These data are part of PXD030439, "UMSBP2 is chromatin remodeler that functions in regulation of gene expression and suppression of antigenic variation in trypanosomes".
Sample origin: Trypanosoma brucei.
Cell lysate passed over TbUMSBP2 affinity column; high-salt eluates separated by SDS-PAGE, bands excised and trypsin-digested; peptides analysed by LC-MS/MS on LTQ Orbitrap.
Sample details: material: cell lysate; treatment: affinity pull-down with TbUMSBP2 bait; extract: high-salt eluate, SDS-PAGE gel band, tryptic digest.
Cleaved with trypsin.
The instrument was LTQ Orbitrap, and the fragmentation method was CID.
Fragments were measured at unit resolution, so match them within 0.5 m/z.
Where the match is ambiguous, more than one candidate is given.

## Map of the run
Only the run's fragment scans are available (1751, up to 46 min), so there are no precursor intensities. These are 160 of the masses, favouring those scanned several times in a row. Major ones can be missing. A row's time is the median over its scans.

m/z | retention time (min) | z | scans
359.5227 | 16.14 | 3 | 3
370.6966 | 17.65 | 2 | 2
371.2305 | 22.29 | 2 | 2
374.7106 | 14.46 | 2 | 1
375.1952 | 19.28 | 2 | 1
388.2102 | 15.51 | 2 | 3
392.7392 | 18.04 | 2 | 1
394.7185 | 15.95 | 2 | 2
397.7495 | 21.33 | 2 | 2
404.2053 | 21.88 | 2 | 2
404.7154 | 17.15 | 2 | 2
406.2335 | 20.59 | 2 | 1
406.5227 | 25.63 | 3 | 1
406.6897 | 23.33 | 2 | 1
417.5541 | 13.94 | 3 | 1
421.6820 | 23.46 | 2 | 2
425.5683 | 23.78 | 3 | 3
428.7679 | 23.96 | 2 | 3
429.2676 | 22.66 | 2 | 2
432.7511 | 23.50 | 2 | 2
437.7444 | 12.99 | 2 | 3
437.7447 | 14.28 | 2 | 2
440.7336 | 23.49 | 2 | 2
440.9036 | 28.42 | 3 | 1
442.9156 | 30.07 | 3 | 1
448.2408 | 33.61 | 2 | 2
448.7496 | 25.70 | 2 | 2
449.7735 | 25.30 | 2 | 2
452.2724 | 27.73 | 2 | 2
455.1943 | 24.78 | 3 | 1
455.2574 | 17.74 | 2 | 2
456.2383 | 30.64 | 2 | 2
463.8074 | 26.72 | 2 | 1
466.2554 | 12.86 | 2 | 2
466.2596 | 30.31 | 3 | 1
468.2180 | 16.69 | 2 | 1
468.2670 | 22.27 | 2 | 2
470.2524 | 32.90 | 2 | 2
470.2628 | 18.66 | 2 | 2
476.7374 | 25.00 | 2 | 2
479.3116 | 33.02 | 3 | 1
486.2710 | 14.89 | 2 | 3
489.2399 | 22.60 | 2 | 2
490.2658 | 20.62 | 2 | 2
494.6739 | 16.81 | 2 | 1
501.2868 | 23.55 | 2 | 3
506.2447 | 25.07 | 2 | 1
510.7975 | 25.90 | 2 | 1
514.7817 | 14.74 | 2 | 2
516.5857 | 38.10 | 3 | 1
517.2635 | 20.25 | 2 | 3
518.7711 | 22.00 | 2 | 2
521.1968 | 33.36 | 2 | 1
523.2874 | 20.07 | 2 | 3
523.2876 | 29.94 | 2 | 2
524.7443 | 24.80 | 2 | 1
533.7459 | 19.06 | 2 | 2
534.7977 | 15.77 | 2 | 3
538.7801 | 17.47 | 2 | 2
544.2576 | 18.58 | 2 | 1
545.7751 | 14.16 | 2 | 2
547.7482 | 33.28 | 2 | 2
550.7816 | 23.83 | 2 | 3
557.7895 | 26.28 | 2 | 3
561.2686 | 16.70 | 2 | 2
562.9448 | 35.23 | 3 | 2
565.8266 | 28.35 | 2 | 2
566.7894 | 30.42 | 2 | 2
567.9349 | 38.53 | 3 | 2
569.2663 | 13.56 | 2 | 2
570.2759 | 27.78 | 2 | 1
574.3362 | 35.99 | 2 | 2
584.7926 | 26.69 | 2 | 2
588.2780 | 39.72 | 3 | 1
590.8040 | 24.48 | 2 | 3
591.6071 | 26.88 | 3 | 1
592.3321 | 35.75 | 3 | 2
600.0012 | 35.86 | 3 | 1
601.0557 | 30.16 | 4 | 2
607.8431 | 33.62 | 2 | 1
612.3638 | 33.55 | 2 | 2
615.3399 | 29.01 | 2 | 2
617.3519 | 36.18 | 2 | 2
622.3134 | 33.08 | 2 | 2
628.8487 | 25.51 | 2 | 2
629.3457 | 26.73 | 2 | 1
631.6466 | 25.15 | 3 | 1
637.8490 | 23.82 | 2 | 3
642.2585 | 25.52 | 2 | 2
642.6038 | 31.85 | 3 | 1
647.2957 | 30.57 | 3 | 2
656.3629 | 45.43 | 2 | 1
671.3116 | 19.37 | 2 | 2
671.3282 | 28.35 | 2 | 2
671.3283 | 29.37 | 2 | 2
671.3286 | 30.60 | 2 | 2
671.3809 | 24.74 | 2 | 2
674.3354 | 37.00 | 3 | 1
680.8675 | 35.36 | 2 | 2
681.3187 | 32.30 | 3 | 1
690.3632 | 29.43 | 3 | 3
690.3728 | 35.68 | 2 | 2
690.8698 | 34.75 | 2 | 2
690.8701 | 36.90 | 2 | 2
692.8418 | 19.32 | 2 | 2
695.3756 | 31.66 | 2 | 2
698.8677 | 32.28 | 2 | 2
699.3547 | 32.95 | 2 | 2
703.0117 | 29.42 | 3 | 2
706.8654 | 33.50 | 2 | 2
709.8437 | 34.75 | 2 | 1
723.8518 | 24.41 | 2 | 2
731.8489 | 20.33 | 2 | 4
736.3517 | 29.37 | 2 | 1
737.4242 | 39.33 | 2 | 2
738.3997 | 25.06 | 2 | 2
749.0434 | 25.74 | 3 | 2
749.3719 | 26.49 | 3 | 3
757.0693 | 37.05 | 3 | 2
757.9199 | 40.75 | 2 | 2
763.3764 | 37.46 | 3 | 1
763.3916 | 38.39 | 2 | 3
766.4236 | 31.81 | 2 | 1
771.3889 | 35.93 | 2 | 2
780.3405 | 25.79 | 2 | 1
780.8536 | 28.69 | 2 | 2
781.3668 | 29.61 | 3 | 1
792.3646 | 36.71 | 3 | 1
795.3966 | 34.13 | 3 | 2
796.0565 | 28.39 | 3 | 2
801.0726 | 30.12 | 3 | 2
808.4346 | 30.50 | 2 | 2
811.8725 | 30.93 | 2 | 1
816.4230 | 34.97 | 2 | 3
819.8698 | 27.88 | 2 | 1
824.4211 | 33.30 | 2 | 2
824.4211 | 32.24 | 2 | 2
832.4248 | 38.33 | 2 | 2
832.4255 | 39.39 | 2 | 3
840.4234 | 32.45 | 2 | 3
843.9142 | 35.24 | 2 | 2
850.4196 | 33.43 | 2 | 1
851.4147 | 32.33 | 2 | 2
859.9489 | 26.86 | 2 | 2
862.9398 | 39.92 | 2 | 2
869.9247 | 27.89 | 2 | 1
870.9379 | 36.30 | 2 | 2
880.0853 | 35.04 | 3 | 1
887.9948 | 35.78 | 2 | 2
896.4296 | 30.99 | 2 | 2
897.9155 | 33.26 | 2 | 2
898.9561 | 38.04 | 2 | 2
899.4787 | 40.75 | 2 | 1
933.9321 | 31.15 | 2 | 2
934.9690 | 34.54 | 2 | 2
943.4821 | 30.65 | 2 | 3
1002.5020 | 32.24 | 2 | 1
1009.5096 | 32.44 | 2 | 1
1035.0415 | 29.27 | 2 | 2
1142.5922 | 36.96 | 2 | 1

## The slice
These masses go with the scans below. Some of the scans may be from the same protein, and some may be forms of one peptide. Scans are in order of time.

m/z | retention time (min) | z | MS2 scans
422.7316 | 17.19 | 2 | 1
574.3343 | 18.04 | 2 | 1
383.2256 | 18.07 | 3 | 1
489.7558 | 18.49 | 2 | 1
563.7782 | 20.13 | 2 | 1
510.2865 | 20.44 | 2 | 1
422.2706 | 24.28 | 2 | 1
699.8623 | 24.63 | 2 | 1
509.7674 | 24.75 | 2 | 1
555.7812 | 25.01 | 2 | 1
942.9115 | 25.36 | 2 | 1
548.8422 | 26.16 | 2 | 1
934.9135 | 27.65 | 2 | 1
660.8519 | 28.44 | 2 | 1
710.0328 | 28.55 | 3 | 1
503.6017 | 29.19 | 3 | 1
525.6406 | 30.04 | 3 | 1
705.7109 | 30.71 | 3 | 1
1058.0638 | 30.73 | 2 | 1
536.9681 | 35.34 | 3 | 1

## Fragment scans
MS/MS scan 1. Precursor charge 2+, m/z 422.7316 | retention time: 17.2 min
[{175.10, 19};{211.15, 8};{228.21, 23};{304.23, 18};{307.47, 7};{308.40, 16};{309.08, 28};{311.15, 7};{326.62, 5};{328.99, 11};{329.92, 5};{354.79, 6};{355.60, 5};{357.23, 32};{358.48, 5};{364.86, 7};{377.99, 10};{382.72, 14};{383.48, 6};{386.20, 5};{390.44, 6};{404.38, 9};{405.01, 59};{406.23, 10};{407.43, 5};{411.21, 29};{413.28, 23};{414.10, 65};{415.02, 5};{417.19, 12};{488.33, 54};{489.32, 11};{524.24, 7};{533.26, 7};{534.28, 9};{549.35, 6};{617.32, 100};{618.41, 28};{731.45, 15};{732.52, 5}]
Marked peaks:
175.10,y(1) +R
304.23,y(2) +E
417.19,y(3) +I
488.33,y(4) +A
617.32,y(5) +E
731.45,y(6) +N
228.21,b(2) +LN
357.23,b(3) +E
211.15,b(2)-NH3
411.21,b(4)-NH3
524.24,b(5)-NH3
414.10,p-H2O++
489.32,y(4) M+1
618.41,y(5) M+1
732.52,y(6) M+1
Candidate peptides:
1. LNEAIER [0.99]
From: Uncharacterized protein (Tb06.30P15.360, Q586H9)

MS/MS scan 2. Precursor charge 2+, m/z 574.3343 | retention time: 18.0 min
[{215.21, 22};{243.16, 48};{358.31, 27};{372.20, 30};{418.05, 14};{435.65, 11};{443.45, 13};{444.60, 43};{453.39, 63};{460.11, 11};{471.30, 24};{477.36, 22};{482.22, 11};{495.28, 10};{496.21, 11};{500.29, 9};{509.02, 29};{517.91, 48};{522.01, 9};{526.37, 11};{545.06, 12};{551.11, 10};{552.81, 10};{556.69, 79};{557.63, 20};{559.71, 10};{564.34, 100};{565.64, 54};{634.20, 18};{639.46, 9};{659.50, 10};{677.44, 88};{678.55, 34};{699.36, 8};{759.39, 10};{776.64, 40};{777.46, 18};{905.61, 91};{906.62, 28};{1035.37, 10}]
Marked peaks:
477.36,y(4)
564.34,y(5) +S
677.44,y(6) +I
776.64,y(7) +V
905.61,y(8) +E
453.39,y(8)++
517.91,y(9)++ +E
243.16,b(2) +IE
372.20,b(3) +E
471.30,b(4) +V
358.31,y(3)-H2O
659.50,y(6)-H2O
509.02,y(9)-H2O++
215.21,a(2)
565.64,p-H2O++
678.55,y(6) M+1
777.46,y(7) M+1
906.62,y(8) M+1
Candidate peptides:
1. IEEVISTTKK [0.99]
From: RuvB-like helicase (Tb04.2L9.390, Q581V4)

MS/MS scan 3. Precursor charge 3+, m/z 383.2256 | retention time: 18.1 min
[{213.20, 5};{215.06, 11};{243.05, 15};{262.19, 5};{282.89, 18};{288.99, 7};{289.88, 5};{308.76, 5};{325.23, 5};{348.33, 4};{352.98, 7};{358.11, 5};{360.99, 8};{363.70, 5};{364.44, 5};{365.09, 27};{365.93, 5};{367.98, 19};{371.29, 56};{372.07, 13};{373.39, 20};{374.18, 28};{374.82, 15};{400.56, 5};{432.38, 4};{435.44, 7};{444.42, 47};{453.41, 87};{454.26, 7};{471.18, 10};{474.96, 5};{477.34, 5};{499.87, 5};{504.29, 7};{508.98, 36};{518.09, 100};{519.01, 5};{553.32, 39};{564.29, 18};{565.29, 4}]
The same neutral mass as scan 2, in a different charge state and at about the same time. The peaks in common include that scan's b(2), b(4), y(4), y(5), y(8)++ and y(9)++.
Marked peaks:
477.34,y(4)
564.29,y(5) +S
282.89,y(5)++
453.41,y(8)++ +EVI
518.09,y(9)++ +E
243.05,b(2) +IE
471.18,b(4) +EV
215.06,a(2)
565.29,y(5) M+1
Candidate peptides:
1. IEEVISTTKK [0.99]
From: RuvB-like helicase (Tb04.2L9.390, Q581V4)

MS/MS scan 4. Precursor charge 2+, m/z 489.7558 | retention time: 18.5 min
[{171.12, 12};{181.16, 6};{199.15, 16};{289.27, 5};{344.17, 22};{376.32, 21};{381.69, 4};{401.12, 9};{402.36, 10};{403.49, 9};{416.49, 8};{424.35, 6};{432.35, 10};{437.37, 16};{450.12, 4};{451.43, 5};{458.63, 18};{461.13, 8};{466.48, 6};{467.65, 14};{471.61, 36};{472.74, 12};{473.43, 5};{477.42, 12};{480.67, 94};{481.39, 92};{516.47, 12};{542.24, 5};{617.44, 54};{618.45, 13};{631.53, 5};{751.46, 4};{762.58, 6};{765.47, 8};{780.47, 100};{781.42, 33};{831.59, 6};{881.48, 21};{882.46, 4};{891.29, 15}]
Marked peaks: -
Candidate peptides: unassigned

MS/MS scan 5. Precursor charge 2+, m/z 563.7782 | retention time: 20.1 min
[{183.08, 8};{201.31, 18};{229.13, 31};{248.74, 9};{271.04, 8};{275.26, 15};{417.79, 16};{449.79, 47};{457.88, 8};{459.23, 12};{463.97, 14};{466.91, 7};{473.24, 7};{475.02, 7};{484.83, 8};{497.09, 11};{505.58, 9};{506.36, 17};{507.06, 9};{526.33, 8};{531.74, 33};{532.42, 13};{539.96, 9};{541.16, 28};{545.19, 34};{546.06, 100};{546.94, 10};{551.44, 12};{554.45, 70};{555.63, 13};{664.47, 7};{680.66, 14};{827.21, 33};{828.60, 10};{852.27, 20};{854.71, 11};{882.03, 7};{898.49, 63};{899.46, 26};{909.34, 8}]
Marked peaks:
275.26,y(2) +QK
551.44,y(4) +YI
680.66,y(5) +E
827.21,y(6) +M(+15.99)
898.49,y(7) +A
449.79,y(7)++
229.13,b(2) +VE
852.27,b(7)
201.31,a(2)
554.45,p-H2O++
899.46,y(7) M+1
Candidate peptides:
1. VEAM(+15.99)EYIQK [0.99]
From: Uncharacterized protein (Tb06.30P15.360, Q586H9)

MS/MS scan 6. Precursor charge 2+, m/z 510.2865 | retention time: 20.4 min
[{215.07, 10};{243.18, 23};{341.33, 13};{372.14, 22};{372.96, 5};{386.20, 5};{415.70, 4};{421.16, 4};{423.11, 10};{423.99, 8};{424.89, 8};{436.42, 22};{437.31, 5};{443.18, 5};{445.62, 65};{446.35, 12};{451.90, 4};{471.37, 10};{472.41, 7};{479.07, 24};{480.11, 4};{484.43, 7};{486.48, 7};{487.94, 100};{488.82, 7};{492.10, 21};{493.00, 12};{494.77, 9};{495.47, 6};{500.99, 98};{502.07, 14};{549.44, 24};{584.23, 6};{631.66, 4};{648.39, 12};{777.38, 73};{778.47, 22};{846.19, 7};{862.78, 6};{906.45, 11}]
Relative to scan 2, the neutral mass is about 128.10 Da lighter. Recurring here: scan 2's b(2), b(3) and b(4). Moved by the same mass: that scan's y(5) to 436.42 (y(4) here), y(6) to 549.44 (y(5) here), y(7) to 648.39 (y(6) here), y(8) to 777.38 (y(7) here).
Marked peaks:
436.42,y(4)
549.44,y(5) +I
648.39,y(6) +V
777.38,y(7) +E
906.45,y(8) +E
243.18,b(2) +IE
372.14,b(3) +E
471.37,b(4) +V
584.23,b(5) +I
215.07,a(2)
443.18,a(4)
500.99,p-H2O++
372.96,b(3) M+1
437.31,y(4) M+1
778.47,y(7) M+1
Candidate peptides:
1. IEEVISTTK [0.99]
From: RuvB-like helicase (Tb04.2L9.390, Q581V4)

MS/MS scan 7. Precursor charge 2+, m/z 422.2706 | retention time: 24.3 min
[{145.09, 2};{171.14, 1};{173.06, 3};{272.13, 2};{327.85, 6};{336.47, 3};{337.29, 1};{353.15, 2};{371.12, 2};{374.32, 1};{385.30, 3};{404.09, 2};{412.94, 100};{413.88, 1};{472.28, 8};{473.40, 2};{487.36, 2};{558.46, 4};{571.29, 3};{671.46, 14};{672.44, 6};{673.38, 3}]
Marked peaks:
487.36,y(5)
558.46,y(6) +A
671.46,y(7) +L
336.47,y(7)++
173.06,b(2) +TA
412.94,p-H2O++
672.44,y(7) M+1
Candidate peptides:
1. TALALGVAK [0.99]
From: RuvB-like helicase (Tb04.2L9.390, Q581V4)

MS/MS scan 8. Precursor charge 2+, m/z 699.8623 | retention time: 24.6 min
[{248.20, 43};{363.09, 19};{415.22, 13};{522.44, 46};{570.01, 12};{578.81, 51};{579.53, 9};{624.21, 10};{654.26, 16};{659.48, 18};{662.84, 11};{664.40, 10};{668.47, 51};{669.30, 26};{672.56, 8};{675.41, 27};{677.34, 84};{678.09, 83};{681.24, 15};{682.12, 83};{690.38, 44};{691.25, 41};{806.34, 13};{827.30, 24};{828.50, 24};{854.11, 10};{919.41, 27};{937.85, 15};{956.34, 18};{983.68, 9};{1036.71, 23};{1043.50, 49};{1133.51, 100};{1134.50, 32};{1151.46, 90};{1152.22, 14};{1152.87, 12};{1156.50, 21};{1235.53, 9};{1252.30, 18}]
Marked peaks:
248.20,y(2) +TK
363.09,y(3) +D
690.38,y(6) +DIV
827.30,y(7) +H
956.34,y(8) +E
1043.50,y(9) +S
522.44,y(9)++
1156.50,y(10) +I
578.81,y(10)++
1151.46,b(10)
806.34,b(7)-H2O
919.41,b(8)-H2O
1133.51,b(10)-H2O
415.22,a(4)
681.24,a(6)
1134.50,b(10)-H2O M+1
Candidate peptides:
1. EIISEHDIVDTK [0.99]
From: Uncharacterized protein (Tb06.30P15.360, Q586H9)

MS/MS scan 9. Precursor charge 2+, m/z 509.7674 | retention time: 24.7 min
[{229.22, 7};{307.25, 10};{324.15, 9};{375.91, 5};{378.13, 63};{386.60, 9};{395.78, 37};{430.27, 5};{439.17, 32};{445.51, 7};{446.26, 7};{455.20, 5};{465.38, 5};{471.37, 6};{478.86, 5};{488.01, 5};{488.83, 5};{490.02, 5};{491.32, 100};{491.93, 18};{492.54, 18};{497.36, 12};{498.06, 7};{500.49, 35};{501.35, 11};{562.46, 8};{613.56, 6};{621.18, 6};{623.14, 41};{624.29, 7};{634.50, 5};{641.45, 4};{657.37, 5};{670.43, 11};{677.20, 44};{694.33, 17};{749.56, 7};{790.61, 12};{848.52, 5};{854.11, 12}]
Marked peaks:
307.25,y(2) +C(+57.02)K
378.13,y(3) +A
491.32,y(4) +L
562.46,y(5) +A
677.20,y(6) +D
790.61,y(7) +I
395.78,y(7)++
445.51,y(8)++ +V
229.22,b(2) +EV
641.45,b(6)
324.15,b(3)-H2O
439.17,b(4)-H2O
694.33,b(7)-H2O
500.49,p-H2O++
Candidate peptides:
1. EVIDALAC(+57.02)K [0.99]
From: Uncharacterized protein (Tb06.30P15.360, Q586H9)

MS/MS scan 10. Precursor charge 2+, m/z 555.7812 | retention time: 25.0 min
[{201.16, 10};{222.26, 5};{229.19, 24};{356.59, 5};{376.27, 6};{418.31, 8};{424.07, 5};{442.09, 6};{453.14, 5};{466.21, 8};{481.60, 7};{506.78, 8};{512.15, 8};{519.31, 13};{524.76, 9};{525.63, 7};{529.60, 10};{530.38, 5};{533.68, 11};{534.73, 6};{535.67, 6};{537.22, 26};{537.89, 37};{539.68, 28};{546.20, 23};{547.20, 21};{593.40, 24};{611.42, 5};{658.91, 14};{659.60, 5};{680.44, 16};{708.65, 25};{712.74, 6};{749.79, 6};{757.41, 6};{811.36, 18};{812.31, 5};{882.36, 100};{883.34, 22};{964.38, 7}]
Compared with scan 5, the neutral mass is about 15.99 Da lighter. The peaks in common include scan 5's b(2) and y(5). Shifted by that mass: that scan's y(6) to 811.36, y(7) to 882.36.
Marked peaks:
680.44,y(5)
811.36,y(6) +M
882.36,y(7) +A
229.19,b(2) +VE
964.38,b(8)
201.16,a(2)
812.31,y(6) M+1
883.34,y(7) M+1
Candidate peptides:
1. VEAMEYIQK [0.98]
From: Uncharacterized protein (Tb06.30P15.360, Q586H9)

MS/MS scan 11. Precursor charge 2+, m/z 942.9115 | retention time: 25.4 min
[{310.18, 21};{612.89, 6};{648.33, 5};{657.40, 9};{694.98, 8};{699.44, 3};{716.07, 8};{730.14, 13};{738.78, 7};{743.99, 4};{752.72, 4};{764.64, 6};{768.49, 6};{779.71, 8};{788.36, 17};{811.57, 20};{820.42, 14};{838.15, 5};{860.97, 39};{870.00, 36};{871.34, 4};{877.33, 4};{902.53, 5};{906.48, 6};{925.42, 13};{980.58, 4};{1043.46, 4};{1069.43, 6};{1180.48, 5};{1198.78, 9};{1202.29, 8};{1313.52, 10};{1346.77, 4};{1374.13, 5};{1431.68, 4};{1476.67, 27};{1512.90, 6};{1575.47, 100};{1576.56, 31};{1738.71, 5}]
Marked peaks:
310.18,y(2) +YQ
764.64,y(12)++
1069.43,b(10)
1198.78,b(11) +E
1313.52,b(12) +D
657.40,b(12)++
1476.67,b(13) +Y
738.78,b(13)++
1575.47,b(14) +V
788.36,b(14)++
1738.71,b(15) +Y
870.00,b(15)++
980.58,b(9)-H2O
1180.48,b(11)-H2O
860.97,b(15)-H2O++
1576.56,b(14) M+1
Candidate peptides:
1. ASAQM(+15.99)LHENAEDYVYQ [0.90]
From: RuvB-like helicase (Tb04.2L9.390, Q581V4)

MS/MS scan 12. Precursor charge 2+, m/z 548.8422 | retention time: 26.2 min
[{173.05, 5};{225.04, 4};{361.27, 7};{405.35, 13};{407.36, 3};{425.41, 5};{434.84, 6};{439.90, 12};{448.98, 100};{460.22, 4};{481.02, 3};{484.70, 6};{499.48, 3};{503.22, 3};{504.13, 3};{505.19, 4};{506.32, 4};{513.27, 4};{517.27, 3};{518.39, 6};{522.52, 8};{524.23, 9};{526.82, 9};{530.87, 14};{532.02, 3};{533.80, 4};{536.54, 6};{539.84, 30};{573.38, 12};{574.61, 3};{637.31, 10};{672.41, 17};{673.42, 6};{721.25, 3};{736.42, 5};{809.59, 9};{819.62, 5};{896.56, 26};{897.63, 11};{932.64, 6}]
Marked peaks:
361.27,y(3) +TLK
460.22,y(4) +V
573.38,y(5) +I
672.41,y(6) +V
809.59,y(7) +H
405.35,y(7)++
896.56,y(8) +S
448.98,y(8)++
524.23,b(5)
637.31,b(6) +I
736.42,b(7) +V
439.90,y(8)-H2O++
932.64,b(9)-H2O
173.05,a(2)
539.84,p-H2O++
673.42,y(6) M+1
897.63,y(8) M+1
Candidate peptides:
1. SISHVIVTLK [0.99]
From: RuvB-like helicase (Tb04.2L9.390, Q581V4)

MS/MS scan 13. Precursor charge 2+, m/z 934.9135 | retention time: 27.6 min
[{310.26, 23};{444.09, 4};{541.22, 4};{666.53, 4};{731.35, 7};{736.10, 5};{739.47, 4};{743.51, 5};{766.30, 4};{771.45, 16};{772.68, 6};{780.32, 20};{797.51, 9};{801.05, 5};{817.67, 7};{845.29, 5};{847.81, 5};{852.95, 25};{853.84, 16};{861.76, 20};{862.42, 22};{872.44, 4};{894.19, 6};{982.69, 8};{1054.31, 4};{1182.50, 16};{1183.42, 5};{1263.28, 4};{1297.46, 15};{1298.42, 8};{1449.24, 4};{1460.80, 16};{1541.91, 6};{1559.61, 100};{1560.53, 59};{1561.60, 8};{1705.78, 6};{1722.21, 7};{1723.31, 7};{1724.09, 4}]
Compared with scan 11, the neutral mass is about 16.00 Da lighter. Recurring here: that scan's y(2). Moved by the same mass, divided by the ion's charge: that scan's b(11) to 1182.50, b(12) to 1297.46, b(13) to 1460.80, b(14) to 1559.61, b(14)++ to 780.32.
Marked peaks:
310.26,y(2) +YQ
739.47,b(7)
982.69,b(9) +EN
1182.50,b(11) +AE
1297.46,b(12) +D
1460.80,b(13) +Y
1559.61,b(14) +V
780.32,b(14)++
861.76,b(15)++ +Y
771.45,b(14)-H2O++
1705.78,b(15)-NH3
852.95,b(15)-H2O++
1183.42,b(11) M+1
1298.42,b(12) M+1
1560.53,b(14) M+1
Candidate peptides:
1. ASAQMLHENAEDYVYQ [0.90]
From: RuvB-like helicase (Tb04.2L9.390, Q581V4)

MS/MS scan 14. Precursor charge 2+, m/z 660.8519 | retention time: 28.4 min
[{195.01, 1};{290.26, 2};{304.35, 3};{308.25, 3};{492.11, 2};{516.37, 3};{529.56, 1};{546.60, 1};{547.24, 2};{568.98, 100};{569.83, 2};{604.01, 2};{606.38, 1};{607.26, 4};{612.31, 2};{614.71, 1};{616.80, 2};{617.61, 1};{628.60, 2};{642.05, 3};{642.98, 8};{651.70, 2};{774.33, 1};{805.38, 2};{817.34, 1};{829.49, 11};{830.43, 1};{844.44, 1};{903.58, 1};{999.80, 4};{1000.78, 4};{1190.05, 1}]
Marked peaks:
516.37,y(4)
829.49,y(7) +PTD
999.80,y(9) +GI
568.98,y(10)++ +H
304.35,b(3)-H2O
651.70,p-H2O++
830.43,y(7) M+1
Candidate peptides:
1. SPHGIPTDLLDR [0.99]
From: RuvB-like helicase (Tb04.2L9.390, Q581V4)

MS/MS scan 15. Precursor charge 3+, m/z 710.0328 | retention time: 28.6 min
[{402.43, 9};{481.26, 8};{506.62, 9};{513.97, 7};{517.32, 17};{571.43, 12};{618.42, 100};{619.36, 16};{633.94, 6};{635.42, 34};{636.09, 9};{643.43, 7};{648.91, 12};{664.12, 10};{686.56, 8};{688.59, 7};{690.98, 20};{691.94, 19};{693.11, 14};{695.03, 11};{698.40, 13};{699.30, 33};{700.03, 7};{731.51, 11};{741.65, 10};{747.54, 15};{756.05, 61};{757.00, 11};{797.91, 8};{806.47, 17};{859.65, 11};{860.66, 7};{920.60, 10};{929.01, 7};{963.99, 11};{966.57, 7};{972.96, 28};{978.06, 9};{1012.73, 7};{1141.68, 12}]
Marked peaks:
402.43,y(3) +LNR
517.32,y(4) +D
618.42,y(5) +T
731.51,y(6) +I
859.65,y(7) +Q
929.01,y(15)++
972.96,y(16)++ +S
648.91,y(16)+++
686.56,y(17)+++ +I
1012.73,b(9)
1141.68,b(10) +E
571.43,b(10)++
635.42,b(11)++ +Q
699.30,b(12)++ +Q
756.05,b(13)++ +I
806.47,b(14)++ +T
664.12,y(11)-H2O++
619.36,y(5) M+1
860.66,y(7) M+1
Candidate peptides:
1. AISQNNRDIEQQITDLNR [0.99]
From: Uncharacterized protein (Tb06.30P15.360, Q586H9)

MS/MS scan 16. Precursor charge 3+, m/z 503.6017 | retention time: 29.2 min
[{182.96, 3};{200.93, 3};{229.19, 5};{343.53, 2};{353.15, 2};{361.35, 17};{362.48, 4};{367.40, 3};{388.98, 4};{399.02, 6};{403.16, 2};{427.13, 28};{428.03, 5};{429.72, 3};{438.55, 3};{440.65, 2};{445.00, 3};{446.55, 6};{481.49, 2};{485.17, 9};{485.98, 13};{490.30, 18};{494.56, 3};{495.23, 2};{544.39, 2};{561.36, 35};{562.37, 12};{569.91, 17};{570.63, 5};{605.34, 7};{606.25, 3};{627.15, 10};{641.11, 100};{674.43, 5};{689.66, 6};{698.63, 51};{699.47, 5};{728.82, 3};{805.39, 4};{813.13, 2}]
Marked peaks:
367.40,y(6)++
569.91,y(9)++ +IYE
605.34,y(10)++ +A
641.11,y(11)++ +A
698.63,y(12)++ +D
229.19,b(2) +LD
353.15,b(4)-H2O
Candidate peptides:
1. LDAAIYESLEKEK [0.90]
From: RuvB-like helicase (Tb04.2L9.390, Q581V4)

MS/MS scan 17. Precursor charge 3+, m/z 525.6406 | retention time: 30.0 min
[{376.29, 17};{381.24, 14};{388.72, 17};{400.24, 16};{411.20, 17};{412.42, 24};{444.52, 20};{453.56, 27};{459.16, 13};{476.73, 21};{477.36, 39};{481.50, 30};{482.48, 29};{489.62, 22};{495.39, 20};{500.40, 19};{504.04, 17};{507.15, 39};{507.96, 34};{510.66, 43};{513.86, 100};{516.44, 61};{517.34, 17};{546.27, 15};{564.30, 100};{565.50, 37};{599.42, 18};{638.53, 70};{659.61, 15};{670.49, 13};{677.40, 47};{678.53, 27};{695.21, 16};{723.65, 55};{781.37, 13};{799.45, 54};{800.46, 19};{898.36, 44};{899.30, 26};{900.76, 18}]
Relative to scan 3, the neutral mass is about 427.24 Da heavier. Recurring here: that scan's y(4), y(5) and y(8)++. Moved by the same mass: that scan's b(2) to 670.49 (b(6) here), b(4) to 898.36 (b(8) here).
Marked peaks:
376.29,y(3) +TKK
477.36,y(4) +T
564.30,y(5) +S
677.40,y(6) +I
388.72,y(7)++ +V
453.56,y(8)++ +E
638.53,y(11)++ +KIE
695.21,y(12)++ +I
723.65,y(13)++ +G
670.49,b(6)
799.45,b(7) +E
898.36,b(8) +V
546.27,y(5)-H2O
411.20,b(4)-NH3
781.37,b(7)-H2O
400.24,b(7)++ or a(4)
565.50,y(5) M+1
678.53,y(6) M+1
800.46,b(7) M+1
899.30,b(8) M+1
Candidate peptides:
1. (+42.01)-SGIKIEEVISTTKK [0.99]
From: RuvB-like helicase (Tb04.2L9.390, Q581V4)

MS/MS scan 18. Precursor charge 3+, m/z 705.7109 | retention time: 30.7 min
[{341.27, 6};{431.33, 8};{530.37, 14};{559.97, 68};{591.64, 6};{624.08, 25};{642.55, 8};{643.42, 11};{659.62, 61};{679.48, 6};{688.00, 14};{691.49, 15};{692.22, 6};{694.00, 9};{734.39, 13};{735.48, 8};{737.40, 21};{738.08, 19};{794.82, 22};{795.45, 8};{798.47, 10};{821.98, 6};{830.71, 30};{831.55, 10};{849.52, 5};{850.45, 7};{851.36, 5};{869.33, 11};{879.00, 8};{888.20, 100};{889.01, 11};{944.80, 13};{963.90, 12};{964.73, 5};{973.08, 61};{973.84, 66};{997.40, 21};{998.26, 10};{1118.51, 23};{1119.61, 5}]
Marked peaks:
431.33,y(4)
530.37,y(5) +V
734.39,y(7) +GF
849.52,y(8) +D
1118.51,y(11) +PTA
559.97,y(11)++
659.62,y(13)++ +AK
737.40,y(15)++ +GV
794.82,y(16)++ +D
830.71,y(17)++ +A
888.20,y(18)++ +D
944.80,y(19)++ +L
973.08,y(20)++ +G
341.27,b(4)
798.47,b(9)
869.33,b(10) +A
997.40,b(11) +K
691.49,b(15)++
879.00,y(18)-H2O++
735.48,y(7) M+1
998.26,b(11) M+1
1119.61,y(11) M+1
Candidate peptides:
1. GLGLDADGVAKPTADGFVGQVK [0.99]
From: RuvB-like helicase (Tb04.2L9.390, Q581V4)

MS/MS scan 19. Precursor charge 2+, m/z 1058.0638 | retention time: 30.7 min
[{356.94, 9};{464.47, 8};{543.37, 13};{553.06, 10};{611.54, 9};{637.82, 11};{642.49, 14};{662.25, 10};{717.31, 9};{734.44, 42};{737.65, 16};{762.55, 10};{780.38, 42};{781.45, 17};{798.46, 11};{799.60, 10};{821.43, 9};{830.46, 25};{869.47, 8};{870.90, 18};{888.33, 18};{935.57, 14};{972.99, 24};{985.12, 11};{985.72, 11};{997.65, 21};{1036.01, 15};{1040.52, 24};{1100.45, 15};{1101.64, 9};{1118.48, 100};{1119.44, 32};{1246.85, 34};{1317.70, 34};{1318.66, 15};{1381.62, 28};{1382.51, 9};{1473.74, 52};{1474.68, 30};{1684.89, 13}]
Same neutral mass as scan 18, in a different charge state and at about the same time. The peaks in common include that scan's b(10), b(11), y(7), y(11), y(15)++, y(17)++, y(18)++ and y(20)++.
Marked peaks:
734.44,y(7)
1118.48,y(11)
1246.85,y(12) +K
1317.70,y(13) +A
1473.74,y(15) +GV
737.65,y(15)++
830.46,y(17)++ +AD
888.33,y(18)++ +D
972.99,y(20)++ +GL
642.49,b(7)
798.46,b(9) +GV
869.47,b(10) +A
997.65,b(11) +K
1381.62,b(15)
1684.89,b(18) +GFV
985.12,b(21)++ +GQV
717.31,y(7)-NH3
1100.45,y(11)-H2O
821.43,y(17)-H2O++
780.38,b(9)-H2O
935.57,b(20)++ or y(19)-H2O++
781.45,b(9)-H2O M+1
1101.64,y(11)-H2O M+1
1119.44,y(11) M+1
1318.66,y(13) M+1
1382.51,b(15) M+1
1474.68,y(15) M+1
Candidate peptides:
1. GLGLDADGVAKPTADGFVGQVK [0.99]
From: RuvB-like helicase (Tb04.2L9.390, Q581V4)

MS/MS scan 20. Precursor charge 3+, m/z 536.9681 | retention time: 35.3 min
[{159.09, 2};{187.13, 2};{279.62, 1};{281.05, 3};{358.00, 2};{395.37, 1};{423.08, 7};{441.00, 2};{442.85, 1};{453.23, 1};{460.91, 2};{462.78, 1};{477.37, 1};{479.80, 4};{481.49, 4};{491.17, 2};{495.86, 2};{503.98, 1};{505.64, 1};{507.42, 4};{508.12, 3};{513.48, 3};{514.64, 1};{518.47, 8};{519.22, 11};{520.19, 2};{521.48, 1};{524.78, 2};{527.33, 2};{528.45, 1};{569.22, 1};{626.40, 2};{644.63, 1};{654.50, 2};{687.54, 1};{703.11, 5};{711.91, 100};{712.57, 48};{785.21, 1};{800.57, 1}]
Marked peaks: -
Candidate peptides: not identified

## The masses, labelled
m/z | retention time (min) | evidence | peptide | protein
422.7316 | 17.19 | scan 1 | LNEAIER | Tb06.30P15.360
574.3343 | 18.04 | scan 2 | IEEVISTTKK | Tb04.2L9.390
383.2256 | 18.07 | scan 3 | IEEVISTTKK | Tb04.2L9.390
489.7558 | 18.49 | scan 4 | no label | -
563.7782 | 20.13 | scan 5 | VEAM(+15.99)EYIQK | Tb06.30P15.360
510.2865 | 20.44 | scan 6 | IEEVISTTK | Tb04.2L9.390
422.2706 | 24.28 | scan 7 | TALALGVAK | Tb04.2L9.390
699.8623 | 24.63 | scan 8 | EIISEHDIVDTK | Tb06.30P15.360
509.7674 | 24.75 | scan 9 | EVIDALAC(+57.02)K | Tb06.30P15.360
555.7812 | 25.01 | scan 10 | VEAMEYIQK | Tb06.30P15.360
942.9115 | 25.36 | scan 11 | ASAQM(+15.99)LHENAEDYVYQ | Tb04.2L9.390
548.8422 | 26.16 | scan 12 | SISHVIVTLK | Tb04.2L9.390
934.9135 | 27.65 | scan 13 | ASAQMLHENAEDYVYQ | Tb04.2L9.390
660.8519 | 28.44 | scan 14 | SPHGIPTDLLDR | Tb04.2L9.390
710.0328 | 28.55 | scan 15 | AISQNNRDIEQQITDLNR | Tb06.30P15.360
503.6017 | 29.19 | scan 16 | LDAAIYESLEKEK | Tb04.2L9.390
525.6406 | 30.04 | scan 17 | (+42.01)-SGIKIEEVISTTKK | Tb04.2L9.390
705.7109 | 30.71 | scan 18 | GLGLDADGVAKPTADGFVGQVK | Tb04.2L9.390
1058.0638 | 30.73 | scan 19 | GLGLDADGVAKPTADGFVGQVK | Tb04.2L9.390
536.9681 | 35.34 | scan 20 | no label | -

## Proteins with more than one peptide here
- Scans 1, 5, 8, 9, 10 and 15: 5 peptides of Uncharacterized protein (Tb06.30P15.360, Q586H9). These scans cover residues 88-105, 229-247, 380-388 and 419-427 of its 454 residues.
- Scans 2, 3, 6, 7, 11, 12, 13, 14, 16, 17, 18 and 19: 9 peptides of RuvB-like helicase (Tb04.2L9.390, Q581V4). These scans cover residues 2-15, 26-47, 80-88, 156-165, 175-187, 348-359 and 444-459 of its 459 residues.